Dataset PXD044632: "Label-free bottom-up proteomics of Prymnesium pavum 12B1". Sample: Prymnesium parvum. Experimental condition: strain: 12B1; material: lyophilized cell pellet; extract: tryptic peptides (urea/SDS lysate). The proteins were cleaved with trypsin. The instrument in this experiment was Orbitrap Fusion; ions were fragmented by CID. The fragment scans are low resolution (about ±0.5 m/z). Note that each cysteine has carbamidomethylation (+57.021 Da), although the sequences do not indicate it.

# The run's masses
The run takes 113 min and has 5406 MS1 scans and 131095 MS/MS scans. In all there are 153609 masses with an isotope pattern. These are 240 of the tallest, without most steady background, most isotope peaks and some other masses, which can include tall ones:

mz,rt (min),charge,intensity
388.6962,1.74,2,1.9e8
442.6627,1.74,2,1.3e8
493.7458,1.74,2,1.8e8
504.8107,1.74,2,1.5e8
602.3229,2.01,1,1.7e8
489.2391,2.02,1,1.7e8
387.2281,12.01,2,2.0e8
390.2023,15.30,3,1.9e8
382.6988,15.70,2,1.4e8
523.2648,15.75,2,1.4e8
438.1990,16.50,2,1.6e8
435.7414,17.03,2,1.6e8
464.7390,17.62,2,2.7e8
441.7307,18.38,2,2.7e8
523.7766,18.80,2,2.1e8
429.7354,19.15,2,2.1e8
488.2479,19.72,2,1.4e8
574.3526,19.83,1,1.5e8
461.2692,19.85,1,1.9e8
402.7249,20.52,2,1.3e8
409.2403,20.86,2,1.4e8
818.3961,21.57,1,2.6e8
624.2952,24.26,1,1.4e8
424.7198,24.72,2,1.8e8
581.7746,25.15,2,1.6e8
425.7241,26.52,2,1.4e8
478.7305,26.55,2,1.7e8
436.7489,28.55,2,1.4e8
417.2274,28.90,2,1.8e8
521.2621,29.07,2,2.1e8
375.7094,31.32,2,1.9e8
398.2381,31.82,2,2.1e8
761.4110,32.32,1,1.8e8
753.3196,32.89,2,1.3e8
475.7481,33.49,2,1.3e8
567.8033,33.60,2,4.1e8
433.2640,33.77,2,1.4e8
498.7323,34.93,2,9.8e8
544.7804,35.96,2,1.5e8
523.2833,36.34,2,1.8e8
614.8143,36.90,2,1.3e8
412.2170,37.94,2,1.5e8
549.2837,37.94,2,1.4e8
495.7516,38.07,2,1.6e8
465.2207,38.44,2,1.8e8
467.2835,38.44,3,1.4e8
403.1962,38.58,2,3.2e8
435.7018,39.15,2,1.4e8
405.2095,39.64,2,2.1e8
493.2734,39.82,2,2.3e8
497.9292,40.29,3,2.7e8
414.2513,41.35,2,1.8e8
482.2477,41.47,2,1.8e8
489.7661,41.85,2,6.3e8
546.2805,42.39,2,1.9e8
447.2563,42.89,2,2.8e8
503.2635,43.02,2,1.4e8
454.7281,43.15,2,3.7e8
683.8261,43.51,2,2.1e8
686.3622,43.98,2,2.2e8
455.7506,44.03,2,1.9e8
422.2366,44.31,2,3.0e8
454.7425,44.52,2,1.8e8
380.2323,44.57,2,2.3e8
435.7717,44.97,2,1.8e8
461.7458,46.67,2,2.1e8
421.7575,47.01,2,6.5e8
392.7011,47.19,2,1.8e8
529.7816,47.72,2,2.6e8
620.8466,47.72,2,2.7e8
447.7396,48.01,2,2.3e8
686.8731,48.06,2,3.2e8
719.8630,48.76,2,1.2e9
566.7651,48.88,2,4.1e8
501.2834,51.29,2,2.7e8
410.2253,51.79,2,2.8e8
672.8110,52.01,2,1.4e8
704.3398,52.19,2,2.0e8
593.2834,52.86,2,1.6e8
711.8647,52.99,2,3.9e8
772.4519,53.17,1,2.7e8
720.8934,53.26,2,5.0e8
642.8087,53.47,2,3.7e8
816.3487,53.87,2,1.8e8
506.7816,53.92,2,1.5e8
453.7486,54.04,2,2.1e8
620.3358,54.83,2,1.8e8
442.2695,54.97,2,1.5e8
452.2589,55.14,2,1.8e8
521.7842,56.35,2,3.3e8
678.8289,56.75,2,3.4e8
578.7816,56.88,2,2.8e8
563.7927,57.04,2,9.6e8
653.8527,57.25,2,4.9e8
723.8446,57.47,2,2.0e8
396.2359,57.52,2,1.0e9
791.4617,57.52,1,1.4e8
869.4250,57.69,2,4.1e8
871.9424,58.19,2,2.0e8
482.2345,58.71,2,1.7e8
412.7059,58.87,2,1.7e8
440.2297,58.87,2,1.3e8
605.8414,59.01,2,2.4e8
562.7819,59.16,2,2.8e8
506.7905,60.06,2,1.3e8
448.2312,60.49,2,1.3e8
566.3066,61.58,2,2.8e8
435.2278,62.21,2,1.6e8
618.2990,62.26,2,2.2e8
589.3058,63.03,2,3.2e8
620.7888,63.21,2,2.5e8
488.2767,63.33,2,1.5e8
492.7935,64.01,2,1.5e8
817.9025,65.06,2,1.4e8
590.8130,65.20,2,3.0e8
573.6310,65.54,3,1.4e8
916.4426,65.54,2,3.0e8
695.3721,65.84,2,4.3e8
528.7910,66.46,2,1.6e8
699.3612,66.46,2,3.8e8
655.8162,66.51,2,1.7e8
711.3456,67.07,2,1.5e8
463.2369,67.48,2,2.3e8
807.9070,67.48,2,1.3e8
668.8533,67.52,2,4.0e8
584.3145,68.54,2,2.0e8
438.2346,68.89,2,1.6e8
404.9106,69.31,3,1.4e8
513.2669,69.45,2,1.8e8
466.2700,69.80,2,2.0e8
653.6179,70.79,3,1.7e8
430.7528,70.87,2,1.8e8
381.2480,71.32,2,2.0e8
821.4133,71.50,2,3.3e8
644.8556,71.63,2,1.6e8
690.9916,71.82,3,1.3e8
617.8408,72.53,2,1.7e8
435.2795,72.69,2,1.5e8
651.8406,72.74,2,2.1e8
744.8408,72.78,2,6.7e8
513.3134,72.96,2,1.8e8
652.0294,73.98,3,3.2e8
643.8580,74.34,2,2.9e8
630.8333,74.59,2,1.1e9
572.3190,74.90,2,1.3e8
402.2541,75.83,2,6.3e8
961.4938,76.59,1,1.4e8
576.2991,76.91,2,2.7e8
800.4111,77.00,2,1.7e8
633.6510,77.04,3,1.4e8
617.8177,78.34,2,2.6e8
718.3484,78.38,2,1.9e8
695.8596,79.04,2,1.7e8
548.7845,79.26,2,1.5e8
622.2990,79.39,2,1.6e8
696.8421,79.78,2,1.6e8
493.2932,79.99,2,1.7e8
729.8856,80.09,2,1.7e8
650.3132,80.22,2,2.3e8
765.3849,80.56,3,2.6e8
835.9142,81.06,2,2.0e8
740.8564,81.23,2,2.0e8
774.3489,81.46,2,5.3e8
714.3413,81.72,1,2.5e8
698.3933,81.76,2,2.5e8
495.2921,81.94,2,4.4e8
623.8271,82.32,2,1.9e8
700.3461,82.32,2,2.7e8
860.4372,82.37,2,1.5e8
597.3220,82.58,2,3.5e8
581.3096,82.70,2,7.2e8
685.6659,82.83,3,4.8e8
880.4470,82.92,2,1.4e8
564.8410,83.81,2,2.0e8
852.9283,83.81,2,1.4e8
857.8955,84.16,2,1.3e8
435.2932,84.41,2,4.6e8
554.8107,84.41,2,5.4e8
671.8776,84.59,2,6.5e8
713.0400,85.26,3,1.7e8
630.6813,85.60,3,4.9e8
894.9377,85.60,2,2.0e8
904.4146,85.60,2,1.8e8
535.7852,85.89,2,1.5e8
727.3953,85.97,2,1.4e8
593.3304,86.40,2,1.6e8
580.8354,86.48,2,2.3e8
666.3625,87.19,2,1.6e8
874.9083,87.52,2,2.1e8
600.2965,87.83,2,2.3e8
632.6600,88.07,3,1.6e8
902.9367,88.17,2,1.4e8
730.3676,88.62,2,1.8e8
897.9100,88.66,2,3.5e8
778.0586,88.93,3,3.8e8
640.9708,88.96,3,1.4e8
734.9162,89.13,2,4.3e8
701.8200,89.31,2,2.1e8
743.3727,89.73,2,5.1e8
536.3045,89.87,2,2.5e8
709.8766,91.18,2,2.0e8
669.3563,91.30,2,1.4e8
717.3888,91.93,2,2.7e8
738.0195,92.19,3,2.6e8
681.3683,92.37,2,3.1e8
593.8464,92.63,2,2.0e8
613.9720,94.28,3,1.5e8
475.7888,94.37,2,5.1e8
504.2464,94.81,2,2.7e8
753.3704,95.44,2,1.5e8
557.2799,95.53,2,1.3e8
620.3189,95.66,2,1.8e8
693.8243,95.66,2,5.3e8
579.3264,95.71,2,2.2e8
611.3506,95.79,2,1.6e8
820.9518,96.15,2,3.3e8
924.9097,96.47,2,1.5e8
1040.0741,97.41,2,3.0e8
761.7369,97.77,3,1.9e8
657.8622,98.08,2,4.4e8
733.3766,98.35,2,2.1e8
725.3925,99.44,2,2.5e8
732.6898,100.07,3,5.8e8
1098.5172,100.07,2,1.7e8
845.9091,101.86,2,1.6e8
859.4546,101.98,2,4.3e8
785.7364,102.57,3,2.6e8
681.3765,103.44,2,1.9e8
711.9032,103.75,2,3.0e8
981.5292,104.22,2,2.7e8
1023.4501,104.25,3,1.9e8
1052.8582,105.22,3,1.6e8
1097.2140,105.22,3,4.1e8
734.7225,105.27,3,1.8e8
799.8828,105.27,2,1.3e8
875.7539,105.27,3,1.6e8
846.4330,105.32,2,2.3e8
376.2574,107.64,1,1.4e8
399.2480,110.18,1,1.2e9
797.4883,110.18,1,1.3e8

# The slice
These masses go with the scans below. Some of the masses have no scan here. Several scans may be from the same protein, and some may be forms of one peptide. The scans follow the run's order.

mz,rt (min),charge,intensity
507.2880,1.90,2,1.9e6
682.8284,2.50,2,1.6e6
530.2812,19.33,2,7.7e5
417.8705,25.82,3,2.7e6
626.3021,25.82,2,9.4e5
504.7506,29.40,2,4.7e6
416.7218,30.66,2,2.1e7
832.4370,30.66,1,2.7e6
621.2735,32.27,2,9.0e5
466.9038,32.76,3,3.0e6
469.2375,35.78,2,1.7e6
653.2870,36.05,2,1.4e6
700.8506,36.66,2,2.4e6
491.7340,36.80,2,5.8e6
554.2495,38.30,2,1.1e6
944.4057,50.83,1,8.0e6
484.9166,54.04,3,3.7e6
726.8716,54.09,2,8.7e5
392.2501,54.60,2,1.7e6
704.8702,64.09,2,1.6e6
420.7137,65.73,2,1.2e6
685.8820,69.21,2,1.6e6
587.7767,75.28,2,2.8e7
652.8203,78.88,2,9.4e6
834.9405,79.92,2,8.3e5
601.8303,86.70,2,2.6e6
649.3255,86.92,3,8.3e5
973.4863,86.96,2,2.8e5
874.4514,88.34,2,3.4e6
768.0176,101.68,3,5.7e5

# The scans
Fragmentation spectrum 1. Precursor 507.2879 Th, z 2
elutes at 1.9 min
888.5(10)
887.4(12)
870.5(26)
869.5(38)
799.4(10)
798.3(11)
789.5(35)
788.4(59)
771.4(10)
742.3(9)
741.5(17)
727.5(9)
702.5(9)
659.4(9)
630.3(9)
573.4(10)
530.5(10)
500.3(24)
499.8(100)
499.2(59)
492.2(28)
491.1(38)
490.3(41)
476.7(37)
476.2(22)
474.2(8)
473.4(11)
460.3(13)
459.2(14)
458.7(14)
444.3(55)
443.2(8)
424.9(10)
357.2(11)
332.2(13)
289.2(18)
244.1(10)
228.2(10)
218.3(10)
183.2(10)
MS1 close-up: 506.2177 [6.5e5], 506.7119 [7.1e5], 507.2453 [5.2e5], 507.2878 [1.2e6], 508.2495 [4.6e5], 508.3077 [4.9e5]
Peaks accounted for: 289.2 [y2 +NR] | 459.2 [y4 +LG] | 357.2 [b4] | 499.2 [precursor-17^2]
Best match: TALATPLGNR [tentative, 45%]; else SGGAAQVAKPK [speculative, 5%]
From: histidine kinase (AB1Y20_012827, A0AB34ILM2), if the peptide is right

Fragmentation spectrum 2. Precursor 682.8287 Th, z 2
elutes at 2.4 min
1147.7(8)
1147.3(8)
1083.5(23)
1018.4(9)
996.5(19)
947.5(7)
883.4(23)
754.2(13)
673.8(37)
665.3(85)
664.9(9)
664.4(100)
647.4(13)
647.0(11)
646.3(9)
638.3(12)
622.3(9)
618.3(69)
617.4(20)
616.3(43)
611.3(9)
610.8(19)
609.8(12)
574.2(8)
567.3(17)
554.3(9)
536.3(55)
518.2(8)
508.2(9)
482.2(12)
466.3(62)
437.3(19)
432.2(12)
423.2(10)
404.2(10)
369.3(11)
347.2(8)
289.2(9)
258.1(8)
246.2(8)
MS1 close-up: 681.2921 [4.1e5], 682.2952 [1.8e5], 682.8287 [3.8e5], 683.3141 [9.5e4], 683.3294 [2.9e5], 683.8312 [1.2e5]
Peaks accounted for: 347.2 [y3 +EAK] | 617.4 [y6 +AQA] | 754.2 [y7 +H] | 883.4 [y8 +E] | 996.5 [y9 +I] | 1083.5 [y10 +S] | 610.8 [y11^2 +H] | 369.3 [b4] | 482.2 [b5 +I] | 611.3 [b6 +E] | 947.5 [b9 +HAQ] | 1018.4 [b10 +A] | 1147.7 [b11 +E] | 609.8 [b12^2 +A] | 673.8 [precursor-18^2]
Best match: SGHSIEHAQAEAK [firm, 99%]
From: Mitochondrial cytochrome c oxidase subunit VIa (AB1Y20_015281, A0AB34JWB2)

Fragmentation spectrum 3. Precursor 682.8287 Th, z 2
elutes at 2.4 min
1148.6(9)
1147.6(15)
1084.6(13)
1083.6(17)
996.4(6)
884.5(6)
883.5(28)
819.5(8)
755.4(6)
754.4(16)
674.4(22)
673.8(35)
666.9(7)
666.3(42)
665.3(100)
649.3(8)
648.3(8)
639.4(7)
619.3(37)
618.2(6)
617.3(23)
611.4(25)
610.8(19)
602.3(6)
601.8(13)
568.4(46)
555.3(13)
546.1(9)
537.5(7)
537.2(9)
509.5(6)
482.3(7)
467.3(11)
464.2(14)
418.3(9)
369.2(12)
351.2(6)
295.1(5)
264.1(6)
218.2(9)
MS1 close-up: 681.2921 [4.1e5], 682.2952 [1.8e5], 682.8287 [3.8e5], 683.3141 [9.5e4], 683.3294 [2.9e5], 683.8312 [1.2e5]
Same precursor as scan 2 and at about the same time. Recurring here: that scan's b6, b11, y6, y7, y8, y9, y10 and y11^2.
Peaks accounted for: 218.2 [y2 +AK] | 418.3 [y4 +AE] | 617.3 [y6 +AQ] | 754.4 [y7 +H] | 883.5 [y8 +E] | 996.4 [y9 +I] | 1083.6 [y10 +S] | 610.8 [y11^2 +H] | 639.4 [y12^2 +G] | 369.2 [b4] | 482.3 [b5 +I] | 611.4 [b6 +E] | 819.5 [b8 +HA] | 1147.6 [b11 +QAE] | 264.1 [b3-18] | 351.2 [b4-18] | 464.2 [b5-18] | 673.8 [precursor-18^2] | 618.2 [y6 M+1] | 755.4 [y7 M+1] | 884.5 [y8 M+1] | 1084.6 [y10 M+1] | 1148.6 [b11 M+1]
Best match: SGHSIEHAQAEAK [firm, 99%]
From: Mitochondrial cytochrome c oxidase subunit VIa (AB1Y20_015281, A0AB34JWB2)

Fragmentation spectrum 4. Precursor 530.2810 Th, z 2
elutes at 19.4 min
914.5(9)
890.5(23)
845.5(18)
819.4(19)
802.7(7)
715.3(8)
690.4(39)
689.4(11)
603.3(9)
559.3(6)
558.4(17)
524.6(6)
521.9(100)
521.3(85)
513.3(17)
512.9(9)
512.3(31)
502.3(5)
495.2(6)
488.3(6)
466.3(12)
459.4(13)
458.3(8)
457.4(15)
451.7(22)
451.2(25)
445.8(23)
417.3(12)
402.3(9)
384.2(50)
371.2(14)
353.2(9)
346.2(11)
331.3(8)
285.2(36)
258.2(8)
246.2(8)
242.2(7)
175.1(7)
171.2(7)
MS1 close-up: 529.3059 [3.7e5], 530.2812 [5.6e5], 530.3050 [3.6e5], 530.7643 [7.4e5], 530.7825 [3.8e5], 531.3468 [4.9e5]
Peaks accounted for: 457.4 [y4] | 558.4 [y5 +T] | 689.4 [y6 +M] | 802.7 [y7 +L] | 258.2 [b2 +EQ] | 371.2 [b3 +L] | 502.3 [b4 +M] | 603.3 [b5 +T] | 353.2 [b3-18] | 521.3 [precursor-18^2] | 559.3 [y5 M+1]
Best match: EQLMTGRPK [firm, 98%]
From: Uncharacterized protein (AB1Y20_012493, A0AB34IJ04)

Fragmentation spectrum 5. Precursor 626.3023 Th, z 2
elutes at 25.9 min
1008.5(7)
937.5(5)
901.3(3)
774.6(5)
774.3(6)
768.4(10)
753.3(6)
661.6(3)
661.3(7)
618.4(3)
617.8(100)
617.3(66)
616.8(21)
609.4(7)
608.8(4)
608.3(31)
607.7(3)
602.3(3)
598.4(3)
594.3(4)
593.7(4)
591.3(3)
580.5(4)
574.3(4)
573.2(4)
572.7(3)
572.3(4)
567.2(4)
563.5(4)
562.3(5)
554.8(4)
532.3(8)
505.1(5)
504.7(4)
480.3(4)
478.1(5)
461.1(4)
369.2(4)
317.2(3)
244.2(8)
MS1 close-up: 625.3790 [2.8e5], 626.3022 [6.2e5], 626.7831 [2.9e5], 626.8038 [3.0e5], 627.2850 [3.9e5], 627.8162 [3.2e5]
Peaks accounted for: 532.3 [y4] | 661.3 [y5 +E] | 774.6 [y6 +L] | 937.5 [y7 +Y] | 562.3 [y9^2 +DA] | 478.1 [b4] | 591.3 [b5 +L] | 461.1 [b4-17] | 574.3 [b5-17] | 244.2 [y2 or b2] | 617.3 [precursor-18^2]
Best match: QDAYLECKPK [firm, 99%]
From: Uncharacterized protein (AB1Y20_012493, A0AB34IJ04)

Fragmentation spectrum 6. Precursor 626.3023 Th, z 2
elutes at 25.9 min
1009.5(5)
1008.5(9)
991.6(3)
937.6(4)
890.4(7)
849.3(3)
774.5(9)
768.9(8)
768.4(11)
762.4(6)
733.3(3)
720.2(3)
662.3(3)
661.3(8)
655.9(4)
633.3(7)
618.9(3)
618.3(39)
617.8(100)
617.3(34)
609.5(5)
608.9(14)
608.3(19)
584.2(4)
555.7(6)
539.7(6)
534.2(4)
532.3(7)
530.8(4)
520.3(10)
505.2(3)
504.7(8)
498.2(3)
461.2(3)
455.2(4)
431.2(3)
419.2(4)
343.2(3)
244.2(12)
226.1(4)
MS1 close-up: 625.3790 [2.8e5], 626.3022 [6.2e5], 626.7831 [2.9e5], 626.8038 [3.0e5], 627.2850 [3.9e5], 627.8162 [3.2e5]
Same precursor as scan 5 and at about the same time. The peaks in common include that scan's y4, y5, y6 and y7.
Peaks accounted for: 532.3 [y4] | 661.3 [y5 +E] | 774.5 [y6 +L] | 937.6 [y7 +Y] | 720.2 [b6] | 461.2 [b4-17] | 244.2 [b2 or y2] | 504.7 [y8^2 or b8^2] | 1008.5 [b8 or y8] | 617.8 [precursor-18^2] | 662.3 [y5 M+1]
Best match: QDAYLECKPK [firm, 99%]
From: Uncharacterized protein (AB1Y20_012493, A0AB34IJ04)

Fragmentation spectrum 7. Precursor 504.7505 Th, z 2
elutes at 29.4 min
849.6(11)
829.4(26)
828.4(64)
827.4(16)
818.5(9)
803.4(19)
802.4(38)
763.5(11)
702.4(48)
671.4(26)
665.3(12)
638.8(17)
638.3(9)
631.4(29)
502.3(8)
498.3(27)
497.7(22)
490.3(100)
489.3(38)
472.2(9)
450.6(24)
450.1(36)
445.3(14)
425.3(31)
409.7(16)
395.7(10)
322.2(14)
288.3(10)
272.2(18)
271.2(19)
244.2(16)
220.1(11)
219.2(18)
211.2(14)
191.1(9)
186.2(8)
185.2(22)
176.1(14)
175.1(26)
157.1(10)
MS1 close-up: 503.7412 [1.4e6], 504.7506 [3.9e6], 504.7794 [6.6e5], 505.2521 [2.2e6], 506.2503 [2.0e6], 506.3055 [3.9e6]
Peaks accounted for: -
Best match: no reliable match

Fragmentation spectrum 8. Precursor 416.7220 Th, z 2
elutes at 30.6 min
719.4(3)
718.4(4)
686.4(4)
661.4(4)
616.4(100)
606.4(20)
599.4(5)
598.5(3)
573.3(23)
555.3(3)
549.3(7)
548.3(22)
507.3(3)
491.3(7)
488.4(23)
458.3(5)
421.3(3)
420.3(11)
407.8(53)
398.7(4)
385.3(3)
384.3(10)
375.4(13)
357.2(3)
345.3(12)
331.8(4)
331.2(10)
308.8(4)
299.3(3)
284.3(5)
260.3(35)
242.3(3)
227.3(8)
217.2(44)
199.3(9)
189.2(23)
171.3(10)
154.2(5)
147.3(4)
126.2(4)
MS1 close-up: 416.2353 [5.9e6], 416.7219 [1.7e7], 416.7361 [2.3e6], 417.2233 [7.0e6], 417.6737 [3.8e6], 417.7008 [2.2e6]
Peaks accounted for: 147.3 [y1 +K] | 260.3 [y2 +L] | 375.4 [y3 +D] | 488.4 [y4 +L] | 345.3 [b3 +QSE] | 458.3 [b4 +L] | 573.3 [b5 +D] | 686.4 [b6 +L] | 242.3 [y2-18] | 357.2 [y3-18] | 599.4 [y5-18] | 199.3 [b2-17] | 555.3 [b5-18] | 407.8 [precursor-18^2]
Best match: QSELDLK [firm, 99%]
From: Peroxidase (AB1Y20_004181, A0AB34J6Y8)

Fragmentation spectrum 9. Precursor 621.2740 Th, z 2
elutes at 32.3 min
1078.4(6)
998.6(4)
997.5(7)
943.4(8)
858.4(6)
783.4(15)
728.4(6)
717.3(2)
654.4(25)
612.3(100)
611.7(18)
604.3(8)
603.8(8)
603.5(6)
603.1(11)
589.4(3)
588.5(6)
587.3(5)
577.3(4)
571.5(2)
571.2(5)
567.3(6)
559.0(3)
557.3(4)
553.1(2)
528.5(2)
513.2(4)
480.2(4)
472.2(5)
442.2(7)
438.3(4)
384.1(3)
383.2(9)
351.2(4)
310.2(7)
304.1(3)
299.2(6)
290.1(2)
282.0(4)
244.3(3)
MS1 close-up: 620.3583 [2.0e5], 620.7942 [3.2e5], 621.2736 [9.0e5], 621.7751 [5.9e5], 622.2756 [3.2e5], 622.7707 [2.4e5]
Peaks accounted for: 310.2 [y2 +YK] | 438.3 [y3 +Q] | 567.3 [y4 +E] | 654.4 [y5 +S] | 783.4 [y6 +E] | 943.4 [y7 +C] | 557.3 [y9^2 +GL] | 299.2 [b3 +QGL] | 383.2 [y6-18^2] | 442.2 [b4-17] | 571.2 [b5-17] | 1078.4 [b9-17] | 612.3 [precursor-18^2]
Best match: QGLCESEQYK [firm, 99%]
From: ShKT domain-containing protein (AB1Y20_020668, A0AB34JY15)

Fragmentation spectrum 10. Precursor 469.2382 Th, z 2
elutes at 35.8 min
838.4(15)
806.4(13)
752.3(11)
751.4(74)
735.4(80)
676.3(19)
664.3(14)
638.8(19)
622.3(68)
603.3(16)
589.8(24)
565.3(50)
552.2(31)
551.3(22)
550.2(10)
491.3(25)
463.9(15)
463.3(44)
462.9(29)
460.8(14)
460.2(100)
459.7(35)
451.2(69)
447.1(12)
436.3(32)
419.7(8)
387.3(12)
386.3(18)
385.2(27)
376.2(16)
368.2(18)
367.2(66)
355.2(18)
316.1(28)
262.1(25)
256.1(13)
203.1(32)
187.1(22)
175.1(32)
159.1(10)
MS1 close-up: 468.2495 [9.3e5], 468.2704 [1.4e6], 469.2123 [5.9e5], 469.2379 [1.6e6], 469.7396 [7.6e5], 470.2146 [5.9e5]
Peaks accounted for: 175.1 [y1 +R] | 436.3 [y3 +FN] | 565.3 [y4 +E] | 664.3 [y5 +V] | 751.4 [y6 +S] | 376.2 [y6^2] | 838.4 [y7 +S] | 419.7 [y7^2] | 187.1 [b2 +VS] | 256.1 [b3-18] | 355.2 [b4-18] | 159.1 [a2] | 460.2 [precursor-18^2] | 752.3 [y6 M+1]
Best match: VSSVEFNR [firm, 99%]
From: FACT complex subunit SSRP1 (AB1Y20_018453, A0AB34JRZ7)

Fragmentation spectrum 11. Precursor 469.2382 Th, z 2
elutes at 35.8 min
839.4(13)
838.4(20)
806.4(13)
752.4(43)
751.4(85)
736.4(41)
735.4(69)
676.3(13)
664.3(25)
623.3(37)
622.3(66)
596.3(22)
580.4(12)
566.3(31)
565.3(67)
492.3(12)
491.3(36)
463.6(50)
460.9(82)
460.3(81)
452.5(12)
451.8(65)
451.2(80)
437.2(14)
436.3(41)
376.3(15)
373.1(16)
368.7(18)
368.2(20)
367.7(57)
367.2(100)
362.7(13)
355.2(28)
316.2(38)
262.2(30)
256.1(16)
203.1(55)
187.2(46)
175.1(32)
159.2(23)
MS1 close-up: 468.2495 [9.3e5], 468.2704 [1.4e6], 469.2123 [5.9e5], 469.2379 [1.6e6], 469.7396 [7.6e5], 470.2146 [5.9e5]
The same precursor as scan 10 and at about the same time. Shared peaks include scan 10's b2, y1, y3, y4, y5, y6, y6^2 and y7.
Peaks accounted for: 175.1 [y1 +R] | 436.3 [y3 +FN] | 565.3 [y4 +E] | 664.3 [y5 +V] | 751.4 [y6 +S] | 376.3 [y6^2] | 838.4 [y7 +S] | 187.2 [b2 +VS] | 373.1 [b4 +SV] | 256.1 [b3-18] | 355.2 [b4-18] | 159.2 [a2] | 460.3 [precursor-18^2] | 437.2 [y3 M+1] | 566.3 [y4 M+1] | 752.4 [y6 M+1] | 839.4 [y7 M+1]
Best match: VSSVEFNR [firm, 99%]
From: FACT complex subunit SSRP1 (AB1Y20_018453, A0AB34JRZ7)

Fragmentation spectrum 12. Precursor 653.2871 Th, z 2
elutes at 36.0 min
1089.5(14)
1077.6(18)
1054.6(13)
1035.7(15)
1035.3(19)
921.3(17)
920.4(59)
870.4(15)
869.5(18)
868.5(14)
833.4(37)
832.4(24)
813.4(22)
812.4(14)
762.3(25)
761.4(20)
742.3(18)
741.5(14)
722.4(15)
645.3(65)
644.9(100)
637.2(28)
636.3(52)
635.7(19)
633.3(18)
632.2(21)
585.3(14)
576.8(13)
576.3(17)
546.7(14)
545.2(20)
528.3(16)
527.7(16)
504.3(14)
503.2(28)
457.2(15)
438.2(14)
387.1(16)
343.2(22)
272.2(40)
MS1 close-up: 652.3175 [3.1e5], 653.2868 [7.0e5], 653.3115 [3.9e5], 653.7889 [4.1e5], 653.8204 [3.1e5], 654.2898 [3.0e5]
Peaks accounted for: 272.2 [y2 +PR] | 343.2 [y3 +A] | 503.2 [y4 +C] | 632.2 [y5 +E] | 761.4 [y6 +E] | 832.4 [y7 +A] | 387.1 [b4] | 545.2 [b6 +SA]
Best match: VDATSAEECAPR [firm, 99%]
From: a variant or close relative of Peroxidase (AB1Y20_004181, A0AB34J6Y8)

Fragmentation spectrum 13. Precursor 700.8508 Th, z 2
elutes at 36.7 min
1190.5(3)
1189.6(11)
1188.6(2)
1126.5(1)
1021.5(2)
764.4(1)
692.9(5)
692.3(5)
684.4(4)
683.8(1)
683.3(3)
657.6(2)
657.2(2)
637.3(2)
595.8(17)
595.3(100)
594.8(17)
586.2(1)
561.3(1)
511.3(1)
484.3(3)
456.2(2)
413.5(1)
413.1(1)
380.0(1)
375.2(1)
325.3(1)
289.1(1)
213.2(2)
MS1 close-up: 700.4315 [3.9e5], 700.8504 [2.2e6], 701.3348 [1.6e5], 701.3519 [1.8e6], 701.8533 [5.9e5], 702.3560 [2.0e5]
Peaks accounted for: 375.2 [y3 +VTR] | 561.3 [y5 +GE] | 594.8 [y11^2]
Best match: IVPAEQDSGEVTR [good, 90%]
From: non-specific serine/threonine protein kinase (AB1Y20_005419, A0AB34J6G6)

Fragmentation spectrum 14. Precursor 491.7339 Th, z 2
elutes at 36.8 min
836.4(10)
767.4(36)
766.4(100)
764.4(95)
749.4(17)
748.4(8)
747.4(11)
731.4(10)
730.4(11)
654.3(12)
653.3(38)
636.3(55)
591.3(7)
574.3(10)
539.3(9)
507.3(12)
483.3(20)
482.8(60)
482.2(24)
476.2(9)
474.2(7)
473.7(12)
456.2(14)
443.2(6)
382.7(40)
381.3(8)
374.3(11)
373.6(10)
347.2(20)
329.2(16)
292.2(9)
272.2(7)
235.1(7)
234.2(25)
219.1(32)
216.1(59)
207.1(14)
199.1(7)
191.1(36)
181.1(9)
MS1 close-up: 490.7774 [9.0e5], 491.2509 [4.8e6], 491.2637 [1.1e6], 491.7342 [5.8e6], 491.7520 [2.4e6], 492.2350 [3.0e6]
Peaks accounted for: 234.2 [y2 +SK] | 507.3 [y4 +CL] | 636.3 [y5 +E] | 764.4 [y6 +Q] | 382.7 [y6^2] | 456.2 [y7^2 +F] | 219.1 [b2 +AF] | 476.2 [b4 +QE] | 749.4 [b6 +CL] | 836.4 [b7 +S] | 216.1 [y2-18] | 329.2 [b3-18] | 191.1 [a2] | 347.2 [b3 or y3] | 482.8 [precursor-18^2]
Best match: AFQECLSK [firm, 99%]
From: Uncharacterized protein (AB1Y20_012493, A0AB34IJ04)

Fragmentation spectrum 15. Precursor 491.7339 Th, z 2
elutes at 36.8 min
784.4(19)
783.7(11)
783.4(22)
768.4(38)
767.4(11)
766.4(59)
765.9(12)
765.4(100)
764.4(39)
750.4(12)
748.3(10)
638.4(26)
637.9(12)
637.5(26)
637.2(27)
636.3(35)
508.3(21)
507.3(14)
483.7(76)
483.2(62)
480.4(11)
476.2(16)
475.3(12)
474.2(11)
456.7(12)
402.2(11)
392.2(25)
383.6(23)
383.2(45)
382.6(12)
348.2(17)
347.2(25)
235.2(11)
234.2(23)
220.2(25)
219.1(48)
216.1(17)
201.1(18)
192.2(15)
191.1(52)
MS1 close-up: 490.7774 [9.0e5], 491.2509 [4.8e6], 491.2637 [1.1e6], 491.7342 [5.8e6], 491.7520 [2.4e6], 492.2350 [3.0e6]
Same precursor as scan 14 and at about the same time. Shared peaks include that scan's b2, b4, y2, y4, y5 and y6.
Peaks accounted for: 234.2 [y2 +SK] | 507.3 [y4 +CL] | 636.3 [y5 +E] | 764.4 [y6 +Q] | 219.1 [b2 +AF] | 476.2 [b4 +QE] | 216.1 [y2-18] | 201.1 [b2-18] | 191.1 [a2] | 347.2 [b3 or y3] | 483.7 [precursor-17^2]
Best match: AFQECLSK [firm, 99%]
From: Uncharacterized protein (AB1Y20_012493, A0AB34IJ04)

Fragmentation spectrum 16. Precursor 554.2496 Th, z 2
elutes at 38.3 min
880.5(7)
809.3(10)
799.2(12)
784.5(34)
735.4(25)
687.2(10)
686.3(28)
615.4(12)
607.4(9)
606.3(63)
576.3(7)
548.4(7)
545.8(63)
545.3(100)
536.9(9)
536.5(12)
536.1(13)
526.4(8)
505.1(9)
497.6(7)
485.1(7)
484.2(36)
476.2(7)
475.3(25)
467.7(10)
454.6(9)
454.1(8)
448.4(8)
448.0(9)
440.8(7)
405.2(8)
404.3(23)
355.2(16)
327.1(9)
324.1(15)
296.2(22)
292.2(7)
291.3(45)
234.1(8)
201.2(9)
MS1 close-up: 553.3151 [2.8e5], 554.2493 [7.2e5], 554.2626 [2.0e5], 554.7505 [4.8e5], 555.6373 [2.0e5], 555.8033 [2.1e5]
Peaks accounted for: 234.1 [y2 +SK] | 291.3 [y3 +G] | 404.3 [y4 +L] | 475.3 [y5 +A] | 606.3 [y6 +M] | 735.4 [y7 +E] | 355.2 [b4-18] | 484.2 [b5-18] | 686.3 [b7-18] | 545.3 [precursor-18^2] | 405.2 [y4 M+1] | 476.2 [y5 M+1] | 485.1 [b5-18 M+1] | 607.4 [y6 M+1] | 687.2 [b7-18 M+1]
Best match: EGDAEMALGSK [firm, 99%]
From: Gamma-soluble NSF attachment protein (AB1Y20_018208, A0AB34JQ90)

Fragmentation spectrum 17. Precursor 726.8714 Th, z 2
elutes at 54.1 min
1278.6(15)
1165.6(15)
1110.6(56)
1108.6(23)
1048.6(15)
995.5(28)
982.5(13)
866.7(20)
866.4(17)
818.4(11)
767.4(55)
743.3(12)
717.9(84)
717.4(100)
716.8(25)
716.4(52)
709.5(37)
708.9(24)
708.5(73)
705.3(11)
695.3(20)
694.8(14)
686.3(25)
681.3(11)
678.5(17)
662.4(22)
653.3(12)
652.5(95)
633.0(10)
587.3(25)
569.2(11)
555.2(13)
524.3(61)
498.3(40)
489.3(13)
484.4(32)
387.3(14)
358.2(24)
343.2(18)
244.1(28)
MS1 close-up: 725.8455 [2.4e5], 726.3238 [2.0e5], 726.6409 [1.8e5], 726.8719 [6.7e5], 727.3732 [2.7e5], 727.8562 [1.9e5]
Peaks accounted for: 387.3 [y3 +VLR] | 524.3 [y4 +H] | 652.5 [y5 +K] | 767.4 [y6 +D] | 866.7 [y7 +V] | 995.5 [y8 +E] | 498.3 [y8^2] | 1110.6 [y9 +D] | 662.4 [y12^2 +GGV] | 244.1 [b3 +[Acetyl]-SGG] | 343.2 [b4 +V] | 587.3 [b6 +DE] | 686.3 [b7 +V] | 1165.6 [b11] | 1278.6 [b12 +L] | 489.3 [y8-18^2] | 569.2 [b6-18] | 717.9 [precursor-18^2] | 653.3 [y5 M+1]
Best match: [Acetyl]-SGGVDEVDKHVLR [firm, 99%]
From: Mitogen-activated protein kinase (AB1Y20_002178, A0AB34J770)

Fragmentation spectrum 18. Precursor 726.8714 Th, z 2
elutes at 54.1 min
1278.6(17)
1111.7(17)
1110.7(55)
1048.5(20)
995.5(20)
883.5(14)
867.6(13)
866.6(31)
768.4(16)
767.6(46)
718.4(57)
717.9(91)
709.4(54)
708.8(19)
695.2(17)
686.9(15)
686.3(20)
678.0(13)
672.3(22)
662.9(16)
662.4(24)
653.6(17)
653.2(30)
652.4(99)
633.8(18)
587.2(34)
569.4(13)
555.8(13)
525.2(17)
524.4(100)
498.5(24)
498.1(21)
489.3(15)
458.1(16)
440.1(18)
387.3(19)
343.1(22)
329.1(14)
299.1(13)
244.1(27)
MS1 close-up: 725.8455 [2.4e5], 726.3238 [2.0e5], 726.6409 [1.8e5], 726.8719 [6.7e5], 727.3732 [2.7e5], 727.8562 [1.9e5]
Same precursor as scan 17 and at about the same time. Recurring here: that scan's y4, y5, y6, y7, y8, y8^2, y9 and y12^2.
Peaks accounted for: 387.3 [y3 +VLR] | 524.4 [y4 +H] | 652.4 [y5 +K] | 767.6 [y6 +D] | 866.6 [y7 +V] | 995.5 [y8 +E] | 498.5 [y8^2] | 1110.7 [y9 +D] | 555.8 [y9^2] | 633.8 [y11^2 +GV] | 662.4 [y12^2 +G] | 244.1 [b3 +[Acetyl]-SGG] | 343.1 [b4 +V] | 458.1 [b5 +D] | 587.2 [b6 +E] | 686.3 [b7 +V] | 1278.6 [b12] | 489.3 [y8-18^2] | 440.1 [b5-18] | 1048.5 [b10-18] | 717.9 [precursor-18^2] | 525.2 [y4 M+1] | 653.2 [y5 M+1] | 768.4 [y6 M+1] | 867.6 [y7 M+1] | 1111.7 [y9 M+1]
Best match: [Acetyl]-SGGVDEVDKHVLR [firm, 99%]
From: Mitogen-activated protein kinase (AB1Y20_002178, A0AB34J770)

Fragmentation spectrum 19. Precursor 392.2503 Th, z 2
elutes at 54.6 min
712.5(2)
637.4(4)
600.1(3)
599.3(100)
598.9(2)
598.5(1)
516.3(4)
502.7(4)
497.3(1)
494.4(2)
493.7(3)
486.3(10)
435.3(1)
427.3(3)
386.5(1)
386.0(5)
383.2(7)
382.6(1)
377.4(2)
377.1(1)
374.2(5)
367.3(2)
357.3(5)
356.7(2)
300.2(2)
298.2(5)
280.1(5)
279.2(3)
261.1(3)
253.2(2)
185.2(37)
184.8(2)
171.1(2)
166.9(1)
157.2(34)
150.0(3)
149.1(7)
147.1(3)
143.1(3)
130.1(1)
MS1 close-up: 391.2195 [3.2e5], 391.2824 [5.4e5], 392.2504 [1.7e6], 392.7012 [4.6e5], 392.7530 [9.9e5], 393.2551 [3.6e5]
Peaks accounted for: 147.1 [y1 +K] | 357.3 [y3 +PI] | 486.3 [y4 +E] | 599.3 [y5 +L] | 300.2 [y5^2] | 185.2 [b2 +AL] | 298.2 [b3 +L] | 427.3 [b4 +E] | 637.4 [b6 +PI] | 280.1 [b3-18] | 157.2 [a2]
Best match: ALLEPIK [firm, 99%]
From: Peroxidase (AB1Y20_004181, A0AB34J6Y8)

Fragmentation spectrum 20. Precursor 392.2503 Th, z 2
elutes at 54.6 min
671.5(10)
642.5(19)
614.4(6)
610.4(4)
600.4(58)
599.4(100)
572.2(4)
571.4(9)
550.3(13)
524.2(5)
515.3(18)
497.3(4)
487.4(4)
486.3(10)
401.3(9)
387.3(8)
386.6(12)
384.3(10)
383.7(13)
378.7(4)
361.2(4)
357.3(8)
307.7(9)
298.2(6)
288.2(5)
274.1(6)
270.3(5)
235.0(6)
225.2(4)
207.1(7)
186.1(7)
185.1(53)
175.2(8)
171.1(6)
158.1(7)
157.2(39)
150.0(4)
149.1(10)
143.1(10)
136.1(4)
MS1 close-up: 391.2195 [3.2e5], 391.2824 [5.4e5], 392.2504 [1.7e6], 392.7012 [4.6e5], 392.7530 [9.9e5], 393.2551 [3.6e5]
Same precursor as scan 19 and at about the same time. Shared peaks include scan 19's b2, b3, y3, y4 and y5.
Peaks accounted for: 357.3 [y3 +PIK] | 486.3 [y4 +E] | 599.4 [y5 +L] | 185.1 [b2 +AL] | 298.2 [b3 +L] | 524.2 [b5 +EP] | 157.2 [a2] | 270.3 [a3] | 487.4 [y4 M+1]
Best match: ALLEPIK [good, 95%]
From: Peroxidase (AB1Y20_004181, A0AB34J6Y8)

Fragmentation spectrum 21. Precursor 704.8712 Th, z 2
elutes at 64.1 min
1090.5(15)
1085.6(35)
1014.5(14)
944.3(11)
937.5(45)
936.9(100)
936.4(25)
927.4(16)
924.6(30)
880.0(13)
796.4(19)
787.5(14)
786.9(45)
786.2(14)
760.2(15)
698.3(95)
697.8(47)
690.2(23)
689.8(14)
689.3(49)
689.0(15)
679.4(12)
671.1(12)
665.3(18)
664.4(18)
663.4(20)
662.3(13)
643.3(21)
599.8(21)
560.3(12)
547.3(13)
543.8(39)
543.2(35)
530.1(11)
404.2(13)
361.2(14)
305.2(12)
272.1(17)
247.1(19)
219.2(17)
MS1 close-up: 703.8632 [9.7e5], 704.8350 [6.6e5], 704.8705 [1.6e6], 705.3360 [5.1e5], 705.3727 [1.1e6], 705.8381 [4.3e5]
Peaks accounted for: -
Best match: unassigned

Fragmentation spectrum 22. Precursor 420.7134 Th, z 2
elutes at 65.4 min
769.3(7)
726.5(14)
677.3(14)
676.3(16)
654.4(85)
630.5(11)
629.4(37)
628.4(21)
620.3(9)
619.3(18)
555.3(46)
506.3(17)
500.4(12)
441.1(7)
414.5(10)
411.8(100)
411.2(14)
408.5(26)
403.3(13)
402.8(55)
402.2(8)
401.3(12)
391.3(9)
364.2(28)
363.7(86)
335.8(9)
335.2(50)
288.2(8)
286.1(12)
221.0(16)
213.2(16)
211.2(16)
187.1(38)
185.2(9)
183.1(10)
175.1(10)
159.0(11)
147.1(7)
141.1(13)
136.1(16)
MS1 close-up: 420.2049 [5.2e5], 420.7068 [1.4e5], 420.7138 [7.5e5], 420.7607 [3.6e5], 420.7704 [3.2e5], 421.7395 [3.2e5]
Peaks accounted for: 147.1 [y1 +K] | 441.1 [y3 +FF] | 555.3 [y4 +N] | 654.4 [y5 +V] | 769.3 [y6 +D] | 187.1 [b2 +AD] | 286.1 [b3 +V] | 676.3 [b6-18] | 159.0 [a2] | 411.8 [precursor-18^2]
Best match: ADVNFFK [firm, 99%]
From: Immune mapped protein 2 N-terminal domain-containing protein (AB1Y20_010542, A0AB34JUJ7)

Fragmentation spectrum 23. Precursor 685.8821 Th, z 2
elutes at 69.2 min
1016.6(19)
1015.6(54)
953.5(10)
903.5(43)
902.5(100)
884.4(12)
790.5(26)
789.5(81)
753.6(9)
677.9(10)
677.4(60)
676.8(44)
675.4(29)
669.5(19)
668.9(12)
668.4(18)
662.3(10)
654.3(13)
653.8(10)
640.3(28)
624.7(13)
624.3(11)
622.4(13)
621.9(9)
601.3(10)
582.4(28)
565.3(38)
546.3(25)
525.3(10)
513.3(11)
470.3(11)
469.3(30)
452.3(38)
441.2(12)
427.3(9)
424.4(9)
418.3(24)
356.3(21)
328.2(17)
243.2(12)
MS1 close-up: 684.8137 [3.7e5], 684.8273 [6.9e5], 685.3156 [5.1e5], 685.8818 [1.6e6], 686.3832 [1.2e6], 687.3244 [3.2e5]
Peaks accounted for: 418.3 [y4] | 546.3 [y5 +Q] | 675.4 [y6 +E] | 789.5 [y7 +N] | 902.5 [y8 +L] | 1015.6 [y9 +L] | 621.9 [y11^2 +NL] | 243.2 [b3 +AGN] | 356.3 [b4 +L] | 469.3 [b5 +L] | 582.4 [b6 +L] | 953.5 [b9 +NEQ] | 328.2 [a4] | 441.2 [a5] | 668.4 [a7] | 565.3 [y10^2 or b6-17] | 677.4 [precursor-18^2] | 470.3 [b5 M+1] | 790.5 [y7 M+1] | 903.5 [y8 M+1] | 1016.6 [y9 M+1]
Best match: AGNLLLNEQGTIK [firm, 99%]
From: non-specific serine/threonine protein kinase (AB1Y20_005419, A0AB34J6G6)

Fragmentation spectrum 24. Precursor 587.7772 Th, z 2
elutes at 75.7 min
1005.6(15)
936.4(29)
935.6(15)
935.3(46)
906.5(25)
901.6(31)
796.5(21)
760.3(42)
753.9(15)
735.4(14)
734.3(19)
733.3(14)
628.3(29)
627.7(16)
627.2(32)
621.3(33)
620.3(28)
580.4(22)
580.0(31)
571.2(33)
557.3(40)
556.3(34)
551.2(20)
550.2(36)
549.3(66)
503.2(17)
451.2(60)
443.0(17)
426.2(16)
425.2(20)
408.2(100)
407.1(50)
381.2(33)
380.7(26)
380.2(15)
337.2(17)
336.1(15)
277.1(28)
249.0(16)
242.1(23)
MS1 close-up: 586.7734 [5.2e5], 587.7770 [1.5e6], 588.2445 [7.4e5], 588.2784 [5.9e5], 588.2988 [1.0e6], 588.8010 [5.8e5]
Peaks accounted for: -
Best match: no confident match

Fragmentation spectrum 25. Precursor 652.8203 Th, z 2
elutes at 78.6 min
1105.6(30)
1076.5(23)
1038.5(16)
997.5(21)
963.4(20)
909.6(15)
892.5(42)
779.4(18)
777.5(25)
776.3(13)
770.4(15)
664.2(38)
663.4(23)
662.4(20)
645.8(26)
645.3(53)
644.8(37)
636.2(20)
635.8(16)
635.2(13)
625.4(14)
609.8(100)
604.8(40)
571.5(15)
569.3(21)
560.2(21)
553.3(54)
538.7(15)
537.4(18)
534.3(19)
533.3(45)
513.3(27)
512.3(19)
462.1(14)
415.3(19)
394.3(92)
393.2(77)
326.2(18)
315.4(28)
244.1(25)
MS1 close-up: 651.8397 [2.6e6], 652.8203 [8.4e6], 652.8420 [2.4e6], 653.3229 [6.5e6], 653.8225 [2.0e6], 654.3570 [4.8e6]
Peaks accounted for: -
Best match: no confident match

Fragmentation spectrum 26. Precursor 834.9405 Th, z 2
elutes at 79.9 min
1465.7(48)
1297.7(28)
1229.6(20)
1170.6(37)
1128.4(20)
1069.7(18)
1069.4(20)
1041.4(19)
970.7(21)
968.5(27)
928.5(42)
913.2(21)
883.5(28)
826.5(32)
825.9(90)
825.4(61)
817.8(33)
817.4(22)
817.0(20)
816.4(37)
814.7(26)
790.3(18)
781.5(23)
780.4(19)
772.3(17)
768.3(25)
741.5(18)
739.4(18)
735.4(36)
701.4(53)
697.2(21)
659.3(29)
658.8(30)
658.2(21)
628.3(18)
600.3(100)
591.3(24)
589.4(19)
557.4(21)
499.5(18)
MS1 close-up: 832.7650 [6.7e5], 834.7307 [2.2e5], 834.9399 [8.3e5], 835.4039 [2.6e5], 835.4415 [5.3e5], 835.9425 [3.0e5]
Peaks accounted for: 600.3 [y6] | 701.4 [y7 +T] | 928.5 [y9 +NL] | 1170.6 [y11 +EL] | 628.3 [b6] | 741.5 [b7 +L] | 968.5 [b9 +NL] | 1069.4 [b10 +T] | 1465.7 [b14] | 1041.4 [y10 or a10] | 825.9 [precursor-18^2]
Best match: AIENAELNLTPEAVGK [good, 90%]
From: Ribosome recycling factor domain-containing protein (AB1Y20_022380, A0AB34JGZ8)

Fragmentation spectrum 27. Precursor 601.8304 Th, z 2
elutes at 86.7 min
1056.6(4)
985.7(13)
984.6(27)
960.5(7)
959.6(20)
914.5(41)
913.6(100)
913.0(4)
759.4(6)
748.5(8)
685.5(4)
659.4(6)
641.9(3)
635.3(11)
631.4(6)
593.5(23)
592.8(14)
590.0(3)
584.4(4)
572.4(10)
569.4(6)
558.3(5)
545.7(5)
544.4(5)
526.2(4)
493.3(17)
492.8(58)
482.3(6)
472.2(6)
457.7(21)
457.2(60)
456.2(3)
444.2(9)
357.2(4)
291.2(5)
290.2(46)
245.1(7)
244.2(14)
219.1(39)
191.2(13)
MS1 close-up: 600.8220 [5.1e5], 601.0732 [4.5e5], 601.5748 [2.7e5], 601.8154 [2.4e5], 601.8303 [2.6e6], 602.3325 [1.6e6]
Peaks accounted for: 244.2 [y2 +PK] | 357.2 [y3 +L] | 444.2 [y4 +S] | 572.4 [y5 +Q] | 685.5 [y6 +L] | 913.6 [y8 +PM] | 457.2 [y8^2] | 984.6 [y9 +A] | 492.8 [y9^2] | 219.1 [b2 +FA] | 290.2 [b3 +A] | 631.4 [b6 +PML] | 759.4 [b7 +Q] | 959.6 [b9 +SL] | 1056.6 [b10 +P] | 191.2 [a2] | 592.8 [precursor-18^2] | 914.5 [y8 M+1] | 960.5 [b9 M+1] | 985.7 [y9 M+1]
Best match: FAAPMLQSLPK [firm, 99%]
From: Mitogen-activated protein kinase (AB1Y20_002178, A0AB34J770)

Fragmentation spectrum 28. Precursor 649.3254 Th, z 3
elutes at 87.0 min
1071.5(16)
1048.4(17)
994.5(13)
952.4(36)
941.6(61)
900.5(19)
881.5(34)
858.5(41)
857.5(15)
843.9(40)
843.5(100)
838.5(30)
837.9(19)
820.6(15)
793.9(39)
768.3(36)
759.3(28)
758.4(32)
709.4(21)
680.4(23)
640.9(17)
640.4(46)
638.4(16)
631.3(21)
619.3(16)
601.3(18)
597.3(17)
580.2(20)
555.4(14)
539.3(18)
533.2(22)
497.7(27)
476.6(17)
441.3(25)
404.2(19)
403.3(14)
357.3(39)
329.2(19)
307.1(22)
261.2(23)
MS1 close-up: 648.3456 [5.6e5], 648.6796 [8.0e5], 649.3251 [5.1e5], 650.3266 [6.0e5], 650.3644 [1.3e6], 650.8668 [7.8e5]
Peaks accounted for: 307.1 [y2 +CK] | 580.2 [y4 +CL] | 709.4 [y5 +E] | 838.5 [y6 +E] | 952.4 [y7 +N] | 533.2 [y8^2 +L] | 357.3 [b3 +DLK] | 768.3 [b7] | 881.5 [b8 +L] | 441.3 [b8^2] | 994.5 [b9 +L] | 497.7 [b9^2] | 619.3 [b11^2 +NE] | 820.6 [b14^2 +ECL] | 900.5 [b15^2 +C] | 403.3 [y3-17] | 1048.4 [y8-17] | 638.4 [b6-17] | 329.2 [a3]
Best match: DLKPSNLLLNEECLCK [firm, 99%]
From: Mitogen-activated protein kinase (AB1Y20_002178, A0AB34J770)

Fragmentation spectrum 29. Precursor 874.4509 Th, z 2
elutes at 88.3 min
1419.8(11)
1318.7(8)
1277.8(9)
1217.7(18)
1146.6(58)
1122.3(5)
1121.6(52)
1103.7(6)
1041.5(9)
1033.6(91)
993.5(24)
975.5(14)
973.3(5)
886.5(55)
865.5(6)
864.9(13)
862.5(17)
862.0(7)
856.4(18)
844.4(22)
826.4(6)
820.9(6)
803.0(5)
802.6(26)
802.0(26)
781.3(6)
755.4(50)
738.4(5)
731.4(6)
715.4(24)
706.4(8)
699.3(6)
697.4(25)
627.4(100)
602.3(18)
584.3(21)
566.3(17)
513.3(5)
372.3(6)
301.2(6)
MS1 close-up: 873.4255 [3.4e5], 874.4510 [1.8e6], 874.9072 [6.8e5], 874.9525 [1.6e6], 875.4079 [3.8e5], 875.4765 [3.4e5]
Peaks accounted for: 372.3 [y4] | 627.4 [y7 +PSA] | 755.4 [y8 +Q] | 886.5 [y9 +M] | 1033.6 [y10 +F] | 1146.6 [y11 +I] | 1217.7 [y12 +A] | 1318.7 [y13 +T] | 1419.8 [y14 +T] | 602.3 [b7] | 715.4 [b8 +I] | 862.5 [b9 +F] | 993.5 [b10 +M] | 1121.6 [b11 +Q] | 738.4 [y8-17] | 584.3 [b7-18] | 697.4 [b8-18] | 844.4 [b9-18] | 975.5 [b10-18] | 1103.7 [b11-18] | 1277.8 [a13] | 865.5 [precursor-18^2]
Best match: SAGITTAIFMQPSAAGPK [firm, 99%]
From: Late endosomal/lysosomal adaptor and MAPK and MTOR activator 5 (AB1Y20_022462, A0AB34JHM5)

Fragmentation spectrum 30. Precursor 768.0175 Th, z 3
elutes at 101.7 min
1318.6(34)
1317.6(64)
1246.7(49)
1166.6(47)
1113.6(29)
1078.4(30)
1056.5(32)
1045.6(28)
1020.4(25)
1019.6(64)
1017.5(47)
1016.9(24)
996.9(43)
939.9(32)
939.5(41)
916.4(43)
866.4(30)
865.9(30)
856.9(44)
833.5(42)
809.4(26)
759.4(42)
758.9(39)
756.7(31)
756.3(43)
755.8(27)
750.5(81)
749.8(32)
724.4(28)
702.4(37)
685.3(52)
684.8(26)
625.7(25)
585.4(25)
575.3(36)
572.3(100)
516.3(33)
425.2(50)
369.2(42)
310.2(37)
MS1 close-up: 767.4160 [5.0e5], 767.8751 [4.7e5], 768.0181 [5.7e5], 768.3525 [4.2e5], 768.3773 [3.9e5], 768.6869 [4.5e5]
Peaks accounted for: 310.2 [y2 +YK] | 425.2 [y3 +D] | 572.3 [y4 +F] | 685.3 [y5 +L] | 756.3 [y6 +A] | 916.4 [y7 +C] | 1045.6 [y8 +E] | 1246.7 [y11 +GGS] | 1317.6 [y12 +A] | 585.4 [b5] | 1056.5 [b9] | 1113.6 [b10 +G] | 809.4 [b15^2] | 865.9 [b16^2 +L] | 939.5 [b17^2 +F] | 996.9 [b18^2 +D] | 1078.4 [b19^2 +Y] | 684.8 [b13-18^2] | 856.9 [b16-18^2] | 1318.6 [y12 M+1]
Best match: DKPM[Oxidation]PWTLAGGSECALFDYK [firm, 98%]
From: Mitochondrial cytochrome c oxidase subunit VIa (AB1Y20_015281, A0AB34JWB2)

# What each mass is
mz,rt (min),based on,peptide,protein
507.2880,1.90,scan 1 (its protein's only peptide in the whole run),TALATPLGNR (only a guess),"histidine kinase (A0AB34ILM2), if the peptide is right (rests on one peptide)"
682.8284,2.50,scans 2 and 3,SGHSIEHAQAEAK,Mitochondrial cytochrome c oxidase subunit VIa (A0AB34JWB2)
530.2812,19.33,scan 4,EQLMTGRPK,Uncharacterized protein (A0AB34IJ04)
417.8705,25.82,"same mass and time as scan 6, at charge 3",QDAYLECKPK,Uncharacterized protein (A0AB34IJ04)
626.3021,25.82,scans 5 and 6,QDAYLECKPK,Uncharacterized protein (A0AB34IJ04)
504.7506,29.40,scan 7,unknown,-
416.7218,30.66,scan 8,QSELDLK,Peroxidase (A0AB34J6Y8)
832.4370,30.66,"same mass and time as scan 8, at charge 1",QSELDLK,Peroxidase (A0AB34J6Y8)
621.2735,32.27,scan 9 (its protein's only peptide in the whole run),QGLCESEQYK,ShKT domain-containing protein (A0AB34JY15) (rests on one peptide)
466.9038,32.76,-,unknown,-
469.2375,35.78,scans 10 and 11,VSSVEFNR,FACT complex subunit SSRP1 (A0AB34JRZ7)
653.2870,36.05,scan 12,VDATSAEECAPR,a variant or close relative of Peroxidase (A0AB34J6Y8)
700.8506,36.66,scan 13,IVPAEQDSGEVTR,non-specific serine/threonine protein kinase (A0AB34J6G6)
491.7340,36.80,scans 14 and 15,AFQECLSK,Uncharacterized protein (A0AB34IJ04)
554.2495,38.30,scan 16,EGDAEMALGSK,Gamma-soluble NSF attachment protein (A0AB34JQ90)
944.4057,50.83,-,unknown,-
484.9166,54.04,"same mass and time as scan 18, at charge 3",[Acetyl]-SGGVDEVDKHVLR,Mitogen-activated protein kinase (A0AB34J770)
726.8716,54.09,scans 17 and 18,[Acetyl]-SGGVDEVDKHVLR,Mitogen-activated protein kinase (A0AB34J770)
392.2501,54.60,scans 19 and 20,ALLEPIK,Peroxidase (A0AB34J6Y8)
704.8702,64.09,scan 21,unknown,-
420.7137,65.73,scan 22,ADVNFFK,Immune mapped protein 2 N-terminal domain-containing protein (A0AB34JUJ7)
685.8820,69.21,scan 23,AGNLLLNEQGTIK,non-specific serine/threonine protein kinase (A0AB34J6G6)
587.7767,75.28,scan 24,unknown,-
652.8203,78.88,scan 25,unknown,-
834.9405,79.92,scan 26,AIENAELNLTPEAVGK,Ribosome recycling factor domain-containing protein (A0AB34JGZ8)
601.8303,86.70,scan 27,FAAPMLQSLPK,Mitogen-activated protein kinase (A0AB34J770)
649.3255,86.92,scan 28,DLKPSNLLLNEECLCK,Mitogen-activated protein kinase (A0AB34J770)
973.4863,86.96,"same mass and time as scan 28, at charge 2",DLKPSNLLLNEECLCK,Mitogen-activated protein kinase (A0AB34J770)
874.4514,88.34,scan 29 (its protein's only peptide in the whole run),SAGITTAIFMQPSAAGPK,Late endosomal/lysosomal adaptor and MAPK and MTOR activator 5 (A0AB34JHM5) (rests on one peptide)
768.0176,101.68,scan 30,DKPM[Oxidation]PWTLAGGSECALFDYK,Mitochondrial cytochrome c oxidase subunit VIa (A0AB34JWB2)

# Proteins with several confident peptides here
- Scans 2, 3 and 30: 2 peptides of Mitochondrial cytochrome c oxidase subunit VIa (AB1Y20_015281, A0AB34JWB2). These scans cover residues 22-34 and 77-96 of its 109 residues.
- Scans 4, 5, 6, 14 and 15: 3 peptides of Uncharacterized protein (AB1Y20_012493, A0AB34IJ04). These scans cover residues 85-92, 113-122 and 128-136 of its 138 residues.
- Scans 8, 12, 19 and 20: 3 peptides of Peroxidase (AB1Y20_004181, A0AB34J6Y8) or of its close relatives.
- Scans 13 and 23: 2 peptides of non-specific serine/threonine protein kinase (AB1Y20_005419, A0AB34J6G6). These scans cover residues 59-71 and 151-163 of its 510 residues.
- Scans 17, 18, 27 and 28: 3 peptides of Mitogen-activated protein kinase (AB1Y20_002178, A0AB34J770). These scans cover residues 2-14, 139-154 and 252-262 of its 366 residues.